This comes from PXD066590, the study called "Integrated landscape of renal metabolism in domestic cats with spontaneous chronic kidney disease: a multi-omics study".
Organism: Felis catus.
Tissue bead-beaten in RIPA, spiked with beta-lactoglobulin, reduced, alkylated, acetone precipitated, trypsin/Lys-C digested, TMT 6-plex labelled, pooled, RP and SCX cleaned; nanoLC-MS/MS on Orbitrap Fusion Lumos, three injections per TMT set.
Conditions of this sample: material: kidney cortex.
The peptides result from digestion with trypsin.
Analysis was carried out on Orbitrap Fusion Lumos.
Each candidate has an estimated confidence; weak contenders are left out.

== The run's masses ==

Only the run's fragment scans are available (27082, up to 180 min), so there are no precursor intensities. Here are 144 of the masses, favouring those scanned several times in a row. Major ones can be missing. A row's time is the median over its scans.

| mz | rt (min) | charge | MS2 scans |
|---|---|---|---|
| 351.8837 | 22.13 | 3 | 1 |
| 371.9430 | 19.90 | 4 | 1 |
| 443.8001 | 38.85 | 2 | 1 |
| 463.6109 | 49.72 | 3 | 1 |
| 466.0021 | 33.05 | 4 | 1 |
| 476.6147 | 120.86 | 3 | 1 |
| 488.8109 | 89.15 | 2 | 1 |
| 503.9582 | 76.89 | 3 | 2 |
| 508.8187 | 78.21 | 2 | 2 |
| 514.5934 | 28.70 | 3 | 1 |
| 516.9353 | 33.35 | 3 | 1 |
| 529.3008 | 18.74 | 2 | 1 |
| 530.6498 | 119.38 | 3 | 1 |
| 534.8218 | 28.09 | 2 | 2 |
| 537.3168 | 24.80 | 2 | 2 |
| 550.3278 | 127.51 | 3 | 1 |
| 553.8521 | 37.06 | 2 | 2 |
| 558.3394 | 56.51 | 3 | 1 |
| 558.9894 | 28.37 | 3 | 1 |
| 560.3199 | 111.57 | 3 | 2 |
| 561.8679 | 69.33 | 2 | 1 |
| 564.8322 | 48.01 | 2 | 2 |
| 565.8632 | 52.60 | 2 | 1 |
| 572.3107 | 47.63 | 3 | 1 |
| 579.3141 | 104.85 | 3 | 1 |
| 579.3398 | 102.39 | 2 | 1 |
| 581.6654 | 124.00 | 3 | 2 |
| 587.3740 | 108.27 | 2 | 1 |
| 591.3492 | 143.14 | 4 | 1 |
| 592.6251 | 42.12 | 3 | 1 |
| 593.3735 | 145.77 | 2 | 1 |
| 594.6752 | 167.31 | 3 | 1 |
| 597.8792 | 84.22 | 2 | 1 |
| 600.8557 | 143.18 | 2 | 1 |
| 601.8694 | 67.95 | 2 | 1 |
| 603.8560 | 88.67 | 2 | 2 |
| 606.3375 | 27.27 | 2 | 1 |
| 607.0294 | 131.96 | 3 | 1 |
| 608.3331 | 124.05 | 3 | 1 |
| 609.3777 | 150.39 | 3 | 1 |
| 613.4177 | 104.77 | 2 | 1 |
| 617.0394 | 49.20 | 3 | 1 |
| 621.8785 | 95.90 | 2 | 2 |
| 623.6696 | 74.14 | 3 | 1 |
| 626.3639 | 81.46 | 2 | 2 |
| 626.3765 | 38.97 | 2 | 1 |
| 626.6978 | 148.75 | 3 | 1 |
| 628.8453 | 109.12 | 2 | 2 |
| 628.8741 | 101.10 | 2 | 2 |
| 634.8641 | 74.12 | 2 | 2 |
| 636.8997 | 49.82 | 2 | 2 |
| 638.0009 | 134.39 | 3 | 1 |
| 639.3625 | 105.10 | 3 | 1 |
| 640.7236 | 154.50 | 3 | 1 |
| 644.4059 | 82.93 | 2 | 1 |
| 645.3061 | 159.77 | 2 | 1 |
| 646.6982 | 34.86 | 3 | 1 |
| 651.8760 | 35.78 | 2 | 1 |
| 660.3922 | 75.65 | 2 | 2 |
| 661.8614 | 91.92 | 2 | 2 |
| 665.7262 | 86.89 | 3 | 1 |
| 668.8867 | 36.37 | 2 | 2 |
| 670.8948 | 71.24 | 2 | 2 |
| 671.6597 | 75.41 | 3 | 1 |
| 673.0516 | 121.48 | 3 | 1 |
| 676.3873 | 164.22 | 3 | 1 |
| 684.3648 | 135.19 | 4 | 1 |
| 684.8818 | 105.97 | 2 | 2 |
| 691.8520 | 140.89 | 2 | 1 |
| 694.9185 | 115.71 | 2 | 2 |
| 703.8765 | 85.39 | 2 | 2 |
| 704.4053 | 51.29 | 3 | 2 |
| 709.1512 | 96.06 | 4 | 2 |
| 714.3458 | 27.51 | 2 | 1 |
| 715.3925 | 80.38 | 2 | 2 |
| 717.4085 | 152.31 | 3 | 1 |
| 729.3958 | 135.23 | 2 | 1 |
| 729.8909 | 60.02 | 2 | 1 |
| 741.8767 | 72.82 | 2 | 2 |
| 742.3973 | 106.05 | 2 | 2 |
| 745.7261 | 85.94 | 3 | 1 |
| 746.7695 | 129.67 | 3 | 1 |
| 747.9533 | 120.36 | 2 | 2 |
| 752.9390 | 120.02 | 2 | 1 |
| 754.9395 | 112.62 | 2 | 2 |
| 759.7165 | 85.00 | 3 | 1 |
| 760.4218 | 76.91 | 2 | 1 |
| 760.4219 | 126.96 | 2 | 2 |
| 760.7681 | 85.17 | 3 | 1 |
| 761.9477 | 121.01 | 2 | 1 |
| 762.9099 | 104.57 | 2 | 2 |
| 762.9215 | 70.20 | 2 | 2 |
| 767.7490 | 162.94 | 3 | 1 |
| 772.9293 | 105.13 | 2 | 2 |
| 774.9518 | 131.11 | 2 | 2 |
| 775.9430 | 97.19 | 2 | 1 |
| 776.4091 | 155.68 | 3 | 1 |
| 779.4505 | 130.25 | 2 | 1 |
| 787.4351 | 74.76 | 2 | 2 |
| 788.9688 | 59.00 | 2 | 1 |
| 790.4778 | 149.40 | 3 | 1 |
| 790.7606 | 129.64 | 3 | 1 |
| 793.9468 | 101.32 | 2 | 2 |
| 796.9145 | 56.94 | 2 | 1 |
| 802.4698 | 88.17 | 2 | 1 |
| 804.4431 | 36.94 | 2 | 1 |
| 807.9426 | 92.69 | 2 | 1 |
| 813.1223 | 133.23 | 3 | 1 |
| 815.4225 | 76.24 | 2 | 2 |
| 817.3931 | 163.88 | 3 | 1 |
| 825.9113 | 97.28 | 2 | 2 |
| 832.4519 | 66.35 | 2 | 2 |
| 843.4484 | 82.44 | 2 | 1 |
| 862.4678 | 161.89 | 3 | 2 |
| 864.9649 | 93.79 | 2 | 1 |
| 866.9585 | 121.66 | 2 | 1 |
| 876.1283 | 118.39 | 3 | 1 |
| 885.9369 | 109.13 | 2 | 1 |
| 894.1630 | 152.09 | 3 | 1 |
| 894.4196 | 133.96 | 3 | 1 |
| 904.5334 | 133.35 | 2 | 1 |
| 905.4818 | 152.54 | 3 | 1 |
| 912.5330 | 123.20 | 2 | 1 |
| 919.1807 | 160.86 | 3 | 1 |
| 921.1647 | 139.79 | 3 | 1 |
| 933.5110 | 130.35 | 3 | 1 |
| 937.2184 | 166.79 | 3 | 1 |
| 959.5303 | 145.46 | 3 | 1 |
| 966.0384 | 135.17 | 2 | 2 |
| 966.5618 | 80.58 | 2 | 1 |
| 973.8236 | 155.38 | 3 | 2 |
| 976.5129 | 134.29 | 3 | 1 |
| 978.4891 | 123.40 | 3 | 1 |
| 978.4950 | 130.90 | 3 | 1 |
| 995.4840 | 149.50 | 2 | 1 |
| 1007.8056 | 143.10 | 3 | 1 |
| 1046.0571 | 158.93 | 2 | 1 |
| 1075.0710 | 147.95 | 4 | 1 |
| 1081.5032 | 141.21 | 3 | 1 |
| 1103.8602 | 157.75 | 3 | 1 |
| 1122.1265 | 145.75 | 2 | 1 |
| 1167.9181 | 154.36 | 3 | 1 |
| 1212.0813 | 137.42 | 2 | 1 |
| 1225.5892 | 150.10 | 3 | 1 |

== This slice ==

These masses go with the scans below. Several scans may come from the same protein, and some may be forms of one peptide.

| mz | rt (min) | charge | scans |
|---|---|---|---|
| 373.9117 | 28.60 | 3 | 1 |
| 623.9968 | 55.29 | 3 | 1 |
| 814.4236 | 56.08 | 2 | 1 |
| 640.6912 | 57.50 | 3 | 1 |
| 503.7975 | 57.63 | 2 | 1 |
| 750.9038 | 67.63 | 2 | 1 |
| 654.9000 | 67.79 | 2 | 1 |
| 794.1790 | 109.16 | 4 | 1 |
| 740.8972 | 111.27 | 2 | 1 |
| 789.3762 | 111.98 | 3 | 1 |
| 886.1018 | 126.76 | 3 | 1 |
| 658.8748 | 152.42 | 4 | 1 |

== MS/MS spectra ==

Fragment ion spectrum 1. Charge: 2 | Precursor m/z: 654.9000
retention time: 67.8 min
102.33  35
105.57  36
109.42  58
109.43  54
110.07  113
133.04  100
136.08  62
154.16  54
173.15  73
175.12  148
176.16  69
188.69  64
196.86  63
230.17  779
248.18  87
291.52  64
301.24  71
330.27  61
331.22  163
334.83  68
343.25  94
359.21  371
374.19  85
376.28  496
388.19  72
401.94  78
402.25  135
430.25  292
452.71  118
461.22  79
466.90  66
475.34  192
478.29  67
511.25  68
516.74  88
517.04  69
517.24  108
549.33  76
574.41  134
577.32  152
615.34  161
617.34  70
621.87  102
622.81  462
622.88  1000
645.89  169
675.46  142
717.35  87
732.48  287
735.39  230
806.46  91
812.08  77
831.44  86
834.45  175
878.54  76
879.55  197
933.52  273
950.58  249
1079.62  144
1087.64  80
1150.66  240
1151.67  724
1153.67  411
Candidates:
1. [+229.1629]-EAFGTVVK[+229.1629] | 0.99
Protein: glucuronosyltransferase (UGT3A2, A0ABI7Y1P7)
Fragment matches: 230.17 cleaved tag, 331.22 a1, 359.21 b1, 376.28 y1, 402.25 a2, 430.25 b2, 475.34 y2, 549.33 a3, 574.41 y3, 577.32 b3, 645.89 precursor-H2O++, 675.46 y4, 732.48 y5, 735.39 b5, 806.46 a6, 834.45 b6, 879.55 y6, 933.52 b7, 950.58 y7

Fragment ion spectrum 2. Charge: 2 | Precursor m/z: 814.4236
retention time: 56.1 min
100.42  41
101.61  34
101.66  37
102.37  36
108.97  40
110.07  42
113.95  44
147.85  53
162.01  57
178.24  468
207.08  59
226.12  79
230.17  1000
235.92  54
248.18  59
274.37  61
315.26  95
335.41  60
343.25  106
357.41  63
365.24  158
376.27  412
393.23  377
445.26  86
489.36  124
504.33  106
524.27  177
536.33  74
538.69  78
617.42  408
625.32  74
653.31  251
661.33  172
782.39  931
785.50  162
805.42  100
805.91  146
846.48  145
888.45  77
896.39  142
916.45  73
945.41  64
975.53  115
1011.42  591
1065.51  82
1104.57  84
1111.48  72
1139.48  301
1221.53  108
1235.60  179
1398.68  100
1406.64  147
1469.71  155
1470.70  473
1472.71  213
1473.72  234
Candidates:
1. [+229.1629]-YMEENDQLK[+229.1629] | 0.99
Protein: B-cell receptor-associated protein (BCAP31, A0ABI7VTQ7)
Fragment matches: 230.17 cleaved tag, 365.24 a1, 376.27 y1, 393.23 b1, 489.36 y2, 524.27 b2, 617.42 y3, 625.32 a3, 653.31 b3, 805.42 precursor-H2O++, 805.91 precursor-NH3++, 846.48 y5, 896.39 b5, 975.53 y6, 1011.42 b6, 1104.57 y7, 1139.48 b7, 1235.60 y8

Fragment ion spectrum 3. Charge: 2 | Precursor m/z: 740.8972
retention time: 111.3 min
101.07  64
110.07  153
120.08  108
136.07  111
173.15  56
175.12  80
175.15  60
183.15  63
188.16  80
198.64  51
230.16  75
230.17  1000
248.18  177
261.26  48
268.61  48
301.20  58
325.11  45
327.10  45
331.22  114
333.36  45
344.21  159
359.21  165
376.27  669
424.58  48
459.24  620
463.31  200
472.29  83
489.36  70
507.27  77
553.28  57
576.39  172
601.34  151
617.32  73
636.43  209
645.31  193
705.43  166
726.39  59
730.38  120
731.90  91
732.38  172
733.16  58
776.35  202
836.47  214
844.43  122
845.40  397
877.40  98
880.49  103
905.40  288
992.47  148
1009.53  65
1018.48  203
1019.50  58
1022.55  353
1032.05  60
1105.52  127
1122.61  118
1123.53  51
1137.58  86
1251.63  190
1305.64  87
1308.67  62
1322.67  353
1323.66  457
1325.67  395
Candidates:
1. [+229.1629]-NDWMELSK[+229.1629] | 0.99
Protein: Dihydropyrimidine dehydrogenase [NADP(+)] (DPYD, A0ABI7YEE6)
Fragment matches: 230.17 cleaved tag, 344.21 b1, 376.27 y1, 459.24 b2, 463.31 y2, 576.39 y3, 617.32 a3, 645.31 b3, 705.43 y4, 732.38 precursor-NH3++, 776.35 b4, 836.47 y5, 877.40 a5, 905.40 b5, 1018.48 b6, 1022.55 y6, 1105.52 b7, 1137.58 y7

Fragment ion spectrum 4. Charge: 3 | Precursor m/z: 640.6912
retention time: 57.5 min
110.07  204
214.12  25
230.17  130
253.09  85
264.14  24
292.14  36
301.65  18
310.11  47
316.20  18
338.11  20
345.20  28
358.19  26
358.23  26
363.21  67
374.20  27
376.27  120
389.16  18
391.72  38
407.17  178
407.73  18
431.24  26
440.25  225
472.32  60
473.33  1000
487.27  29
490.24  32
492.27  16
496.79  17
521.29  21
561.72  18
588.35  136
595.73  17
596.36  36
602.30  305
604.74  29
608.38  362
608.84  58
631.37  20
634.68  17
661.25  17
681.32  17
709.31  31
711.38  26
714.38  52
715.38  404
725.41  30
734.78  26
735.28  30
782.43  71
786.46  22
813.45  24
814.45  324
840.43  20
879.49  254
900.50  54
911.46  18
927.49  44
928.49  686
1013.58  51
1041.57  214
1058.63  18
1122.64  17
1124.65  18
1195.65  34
Candidates:
1. [+229.1629]-QEDLVNIPGHDPK[+229.1629] | 0.99
Protein: Solute carrier family 5 member 12 (SLC5A12, A0ABI7XJU8)
Fragment matches: 110.07 imm H, 214.12 VN internal, 230.17 cleaved tag, 253.09 HD internal, 292.14 PGH internal, 310.11 GHD internal, 358.23 b1, 363.21 y4++, 376.27 y1, 391.72 y5++, 407.17 PGHD internal, 431.24 y6-H2O++, 440.25 y6++, 473.33 y2, 487.27 b2, 496.79 y7++, 588.35 y3, 602.30 b3, 634.68 precursor-H2O+++, 715.38 b4, 725.41 y4, 782.43 y5, 786.46 a5, 814.45 b5, 879.49 y6, 900.50 a6, 911.46 b6-NH3, 928.49 b6, 1013.58 a7, 1041.57 b7, 1195.65 b9

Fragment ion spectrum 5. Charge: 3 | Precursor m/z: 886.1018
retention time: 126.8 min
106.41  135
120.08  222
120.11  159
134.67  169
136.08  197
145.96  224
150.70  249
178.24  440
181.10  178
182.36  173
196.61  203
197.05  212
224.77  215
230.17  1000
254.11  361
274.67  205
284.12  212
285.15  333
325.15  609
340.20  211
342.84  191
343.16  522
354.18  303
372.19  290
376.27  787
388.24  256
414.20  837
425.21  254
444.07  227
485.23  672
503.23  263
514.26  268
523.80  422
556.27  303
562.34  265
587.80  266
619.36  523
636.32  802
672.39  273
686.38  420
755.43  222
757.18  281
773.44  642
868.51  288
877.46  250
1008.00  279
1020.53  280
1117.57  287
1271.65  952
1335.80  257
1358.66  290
Candidates:
1. [+42.0106]-AASAAAASAAAAAAASASPGPGEGSAGGEK[+229.1629] | 0.90
Protein: Tripartite motif containing 28 (TRIM28, A0ABI8APN6)
Fragment matches: 230.17 cleaved tag, 254.11 b3-H2O, 284.12 PGE internal, 285.15 AAAA internal, 325.15 b4-H2O, 343.16 b4, 376.27 y1, 414.20 b5, 485.23 b6, 556.27 b7, 562.34 y3, 587.80 y11++, 619.36 y4, 636.32 y12++, 672.39 y5-H2O, 1020.53 y9, 1117.57 y10, 1271.65 y12, 1358.66 y13

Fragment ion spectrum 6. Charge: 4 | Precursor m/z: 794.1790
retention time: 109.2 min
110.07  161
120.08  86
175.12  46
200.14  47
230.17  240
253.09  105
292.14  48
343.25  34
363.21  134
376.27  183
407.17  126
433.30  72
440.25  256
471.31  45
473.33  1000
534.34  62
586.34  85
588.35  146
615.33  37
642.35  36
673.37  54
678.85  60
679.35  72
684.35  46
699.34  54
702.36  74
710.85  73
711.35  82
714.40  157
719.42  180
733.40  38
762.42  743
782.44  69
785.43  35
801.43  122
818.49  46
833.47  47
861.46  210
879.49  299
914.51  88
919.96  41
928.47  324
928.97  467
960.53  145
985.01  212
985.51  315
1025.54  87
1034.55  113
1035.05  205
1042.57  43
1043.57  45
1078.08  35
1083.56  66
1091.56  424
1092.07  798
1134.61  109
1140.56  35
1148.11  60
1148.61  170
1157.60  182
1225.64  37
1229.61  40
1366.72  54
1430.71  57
Against scan 4, the neutral mass is about 1253.64 Da heavier. The peaks in common include that scan's y1, y2, y3, y4++, y5, y6 and y6++.
Candidates:
1. [+229.1629]-QGAESVLQN[+0.9840]GLRQEDLVNIPGHDPK[+229.1629] | 0.98
Protein: Solute carrier family 5 member 12 (SLC5A12, A0ABI7XJU8)
Fragment matches: 110.07 imm H, 230.17 cleaved tag, 253.09 HD internal, 292.14 PGH internal, 363.21 y4++, 376.27 y1, 407.17 PGHD internal, 440.25 y6++, 473.33 y2, 588.35 y3, 615.33 b4, 684.35 b5-H2O, 702.36 b5, 733.40 b12-H2O++, 782.44 y5, 801.43 b6, 879.49 y6, 914.51 b7, 919.96 b15-NH3++, 928.47 b15++, 928.97 b15++ iso1, 985.01 b16++, 985.51 b16++ iso1, 1025.54 b8-NH3, 1034.55 b17++, 1035.05 b17++ iso1, 1042.57 b8, 1091.56 b18++, 1092.07 b18++ iso1, 1140.56 b9-NH3, 1148.11 b19++, 1157.60 b9

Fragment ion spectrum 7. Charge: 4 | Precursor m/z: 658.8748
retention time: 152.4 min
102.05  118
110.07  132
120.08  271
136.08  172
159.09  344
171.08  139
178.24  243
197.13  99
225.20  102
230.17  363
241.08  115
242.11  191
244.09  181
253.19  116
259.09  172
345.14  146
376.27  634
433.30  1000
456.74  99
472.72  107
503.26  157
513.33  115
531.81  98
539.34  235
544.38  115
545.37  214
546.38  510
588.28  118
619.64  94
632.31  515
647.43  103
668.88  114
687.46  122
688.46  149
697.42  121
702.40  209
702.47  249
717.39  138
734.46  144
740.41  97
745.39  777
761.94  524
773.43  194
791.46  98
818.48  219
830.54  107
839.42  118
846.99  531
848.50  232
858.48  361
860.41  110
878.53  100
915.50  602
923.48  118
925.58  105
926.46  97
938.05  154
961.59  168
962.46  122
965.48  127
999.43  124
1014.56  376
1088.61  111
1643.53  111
Candidates:
1. [+229.1629]-GTDELLGVTDQVTIINSTLGK[+229.1629] | 0.99
Protein: Aminotransferase class I/classII large domain-containing protein (GCAT, A0ABI8A3Y7)
Fragment matches: 102.05 imm E, 230.17 cleaved tag, 345.14 TDQ internal, 376.27 y1, 433.30 y2, 503.26 b3, 546.38 y3, 632.31 b4, 647.43 y4, 717.39 a5, 734.46 y5, 745.39 b5, 848.50 y6, 858.48 b6, 915.50 b7, 961.59 y7, 1014.56 b8

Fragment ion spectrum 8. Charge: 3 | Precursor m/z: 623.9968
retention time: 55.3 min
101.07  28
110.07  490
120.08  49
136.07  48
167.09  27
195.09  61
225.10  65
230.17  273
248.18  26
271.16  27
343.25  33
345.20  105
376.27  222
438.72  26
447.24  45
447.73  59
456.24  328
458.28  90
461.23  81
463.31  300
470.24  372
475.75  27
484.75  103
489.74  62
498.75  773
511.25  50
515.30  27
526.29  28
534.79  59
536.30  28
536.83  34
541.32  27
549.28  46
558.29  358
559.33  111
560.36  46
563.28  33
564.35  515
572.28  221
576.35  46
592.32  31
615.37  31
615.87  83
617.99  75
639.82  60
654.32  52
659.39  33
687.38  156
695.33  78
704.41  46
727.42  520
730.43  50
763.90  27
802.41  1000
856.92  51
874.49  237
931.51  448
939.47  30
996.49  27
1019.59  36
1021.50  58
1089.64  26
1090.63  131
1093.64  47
Candidates:
1. [+229.1629]-DLTQDHGFYTSK[+229.1629] | 0.99
Protein: Dihydropyrimidine dehydrogenase [NADP(+)] (DPYD, A0ABI7YEE6)
Fragment matches: 101.07 imm Q, 110.07 imm H, 120.08 imm F, 136.07 imm Y, 167.09 HG-CO internal, 195.09 HG internal, 230.17 cleaved tag, 345.20 b1, 376.27 y1, 458.28 b2, 461.23 b6-H2O++, 463.31 y2, 470.24 b6++, 489.74 b7-H2O++, 498.75 b7++, 534.79 y7++, 541.32 b3-H2O, 559.33 b3, 563.28 b8-H2O++, 564.35 y3, 572.28 b8++, 617.99 precursor-H2O+++, 659.39 a4, 687.38 b4, 695.33 b10-H2O++, 727.42 y4, 802.41 b5, 874.49 y5, 931.51 y6, 939.47 b6, 996.49 b7

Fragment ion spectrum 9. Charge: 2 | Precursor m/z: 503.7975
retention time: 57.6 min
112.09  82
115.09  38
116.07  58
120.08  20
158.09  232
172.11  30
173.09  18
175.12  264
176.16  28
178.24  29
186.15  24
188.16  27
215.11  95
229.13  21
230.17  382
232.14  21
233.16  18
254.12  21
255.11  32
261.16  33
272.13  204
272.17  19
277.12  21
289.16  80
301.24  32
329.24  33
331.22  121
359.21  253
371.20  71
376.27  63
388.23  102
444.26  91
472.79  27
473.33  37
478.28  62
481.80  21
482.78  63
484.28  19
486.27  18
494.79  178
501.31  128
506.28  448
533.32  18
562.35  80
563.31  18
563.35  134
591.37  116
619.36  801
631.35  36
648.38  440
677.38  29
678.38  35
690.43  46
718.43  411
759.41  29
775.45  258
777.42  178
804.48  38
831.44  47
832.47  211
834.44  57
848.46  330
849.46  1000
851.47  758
Candidates:
1. [+229.1629]-EFLVGGR | 0.99
Protein: Solute carrier family 5 member 12 (SLC5A12, A0ABI7XJU8)
Fragment matches: 112.09 imm R-NH3, 120.08 imm F, 158.09 y1-NH3, 175.12 y1, 215.11 y2-NH3, 230.17 cleaved tag, 232.14 y2, 233.16 FL-CO internal, 261.16 FL internal, 272.13 y3-NH3, 289.16 y3, 331.22 a1, 359.21 b1, 371.20 y4-NH3, 388.23 y4, 478.28 a2, 484.28 y5-NH3, 494.79 precursor-H2O++, 501.31 y5, 506.28 b2, 591.37 a3, 619.36 b3, 631.35 y6-NH3, 648.38 y6, 690.43 a4, 718.43 b4, 775.45 b5, 804.48 a6, 832.47 b6

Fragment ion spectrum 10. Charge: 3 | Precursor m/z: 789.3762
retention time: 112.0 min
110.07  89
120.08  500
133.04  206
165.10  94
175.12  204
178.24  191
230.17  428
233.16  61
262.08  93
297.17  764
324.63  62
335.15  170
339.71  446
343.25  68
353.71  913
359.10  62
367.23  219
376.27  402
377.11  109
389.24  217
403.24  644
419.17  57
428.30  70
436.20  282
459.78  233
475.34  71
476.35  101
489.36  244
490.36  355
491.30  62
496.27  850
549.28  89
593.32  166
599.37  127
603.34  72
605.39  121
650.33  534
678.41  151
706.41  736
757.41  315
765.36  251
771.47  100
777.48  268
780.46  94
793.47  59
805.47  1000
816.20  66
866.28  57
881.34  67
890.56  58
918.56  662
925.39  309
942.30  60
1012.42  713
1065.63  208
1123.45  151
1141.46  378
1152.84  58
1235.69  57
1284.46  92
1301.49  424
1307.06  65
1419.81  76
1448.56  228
Candidates:
1. [+229.1629]-HEPLVLFC[+57.0215]ESC[+57.0215]DTLTC[+57.0215]R | 0.99
Protein: Tripartite motif containing 28 (TRIM28, A0ABI8APN6)
Fragment matches: 110.07 imm H, 120.08 imm F, 133.04 imm C(cam), 175.12 y1, 230.17 cleaved tag, 262.08 TC[+57.0215] internal, 297.17 b3++, 335.15 y2, 353.71 b4++, 359.10 C[+57.0215]ES-H2O internal, 367.23 b1, 377.11 C[+57.0215]ES internal, 403.24 b5++, 419.17 y3-NH3, 436.20 y3, 459.78 b6++, 496.27 b2, 549.28 y4, 593.32 b3, 650.33 y5, 678.41 a4, 706.41 b4, 765.36 y6, 777.48 a5, 805.47 b5, 890.56 a6, 918.56 b6, 925.39 y7, 1012.42 y8, 1065.63 b7, 1123.45 y9-H2O, 1141.46 y9, 1284.46 y10-NH3, 1301.49 y10, 1448.56 y11

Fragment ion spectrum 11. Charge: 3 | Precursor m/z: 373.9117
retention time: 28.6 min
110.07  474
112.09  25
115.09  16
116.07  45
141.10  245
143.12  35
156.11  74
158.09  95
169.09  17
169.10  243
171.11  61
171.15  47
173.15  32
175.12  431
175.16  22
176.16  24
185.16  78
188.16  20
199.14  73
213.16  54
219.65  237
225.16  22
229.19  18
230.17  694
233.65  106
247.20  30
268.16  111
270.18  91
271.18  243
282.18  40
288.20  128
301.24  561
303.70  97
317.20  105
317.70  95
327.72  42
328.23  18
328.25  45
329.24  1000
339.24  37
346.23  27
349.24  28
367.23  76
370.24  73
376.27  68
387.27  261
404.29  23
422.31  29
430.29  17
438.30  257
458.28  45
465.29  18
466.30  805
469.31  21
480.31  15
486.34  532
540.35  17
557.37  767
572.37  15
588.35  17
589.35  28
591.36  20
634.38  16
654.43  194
Candidates:
1. [+229.1629]-VHPAVVIR | 0.99
Protein: Large ribosomal subunit protein uL14 (RPL23, A0ABI8AEE6)
Fragment matches: 110.07 imm H, 112.09 imm R-NH3, 141.10 PA-CO internal, 143.12 AV-CO internal, 158.09 y1-NH3, 169.10 PA internal, 171.11 AV internal, 171.15 VV-CO internal, 175.12 y1, 185.16 VI-CO internal, 199.14 VV internal, 213.16 VI internal, 230.17 cleaved tag, 233.65 b2++, 268.16 PAV internal, 270.18 AVV internal, 271.18 y2-NH3, 282.18 b3++, 288.20 y2, 301.24 a1, 317.70 b4++, 327.72 y6++, 329.24 b1, 367.23 b5++, 370.24 y3-NH3, 387.27 y3, 438.30 a2, 466.30 b2, 469.31 y4-NH3, 480.31 PAVVI internal, 486.34 y4, 540.35 y5-NH3, 557.37 y5, 634.38 b4, 654.43 y6

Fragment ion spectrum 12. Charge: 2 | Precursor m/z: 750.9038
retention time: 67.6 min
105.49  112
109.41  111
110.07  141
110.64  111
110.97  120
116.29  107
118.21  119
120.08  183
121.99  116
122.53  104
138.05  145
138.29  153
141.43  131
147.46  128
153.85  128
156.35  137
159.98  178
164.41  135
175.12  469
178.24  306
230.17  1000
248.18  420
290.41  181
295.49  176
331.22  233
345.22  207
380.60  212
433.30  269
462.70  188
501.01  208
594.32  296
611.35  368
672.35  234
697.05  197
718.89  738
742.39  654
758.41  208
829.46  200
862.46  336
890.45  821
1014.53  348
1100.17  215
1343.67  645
Candidates:
1. [+229.1629]-EQNAAFPPLER | 0.98
Protein: Dihydropyrimidine dehydrogenase [NADP(+)] (DPYD, A0ABI7YEE6)
Fragment matches: 120.08 imm F, 175.12 y1, 230.17 cleaved tag, 331.22 a1, 594.32 y5-NH3, 611.35 y5, 672.35 b4, 742.39 precursor-NH3++, 758.41 y6, 829.46 y7, 862.46 a6, 890.45 b6, 1014.53 y9

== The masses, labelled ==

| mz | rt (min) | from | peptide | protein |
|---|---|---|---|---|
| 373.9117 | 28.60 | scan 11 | [+229.1629]-VHPAVVIR | RPL23 |
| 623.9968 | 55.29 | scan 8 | [+229.1629]-DLTQDHGFYTSK[+229.1629] | DPYD |
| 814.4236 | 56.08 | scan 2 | [+229.1629]-YMEENDQLK[+229.1629] | BCAP31 |
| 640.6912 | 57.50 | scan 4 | [+229.1629]-QEDLVNIPGHDPK[+229.1629] | SLC5A12 |
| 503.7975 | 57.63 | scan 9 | [+229.1629]-EFLVGGR | SLC5A12 |
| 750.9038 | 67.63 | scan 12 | [+229.1629]-EQNAAFPPLER | DPYD |
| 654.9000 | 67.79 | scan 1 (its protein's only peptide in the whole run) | [+229.1629]-EAFGTVVK[+229.1629] | UGT3A2 (rests on one peptide) |
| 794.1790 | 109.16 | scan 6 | [+229.1629]-QGAESVLQN[+0.9840]GLRQEDLVNIPGHDPK[+229.1629] | SLC5A12 |
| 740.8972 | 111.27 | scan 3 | [+229.1629]-NDWMELSK[+229.1629] | DPYD |
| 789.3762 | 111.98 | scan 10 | [+229.1629]-HEPLVLFC[+57.0215]ESC[+57.0215]DTLTC[+57.0215]R | TRIM28 |
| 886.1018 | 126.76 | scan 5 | [+42.0106]-AASAAAASAAAAAAASASPGPGEGSAGGEK[+229.1629] | TRIM28 |
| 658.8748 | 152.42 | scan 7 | [+229.1629]-GTDELLGVTDQVTIINSTLGK[+229.1629] | GCAT |

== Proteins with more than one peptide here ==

- Scans 3, 8 and 12: 3 peptides of Dihydropyrimidine dehydrogenase [NADP(+)] (DPYD, A0ABI7YEE6). These scans cover residues 296-307, 648-655 and 899-909 of its 1045 residues.
- Scans 4, 6 and 9: 3 peptides of Solute carrier family 5 member 12 (SLC5A12, A0ABI7XJU8). These scans cover residues 40-46 and 580-604 of its 619 residues.
- Scans 5 and 10: 2 peptides of Tripartite motif containing 28 (TRIM28, A0ABI8APN6). These scans cover residues 2-31 and 212-228 of its 833 residues.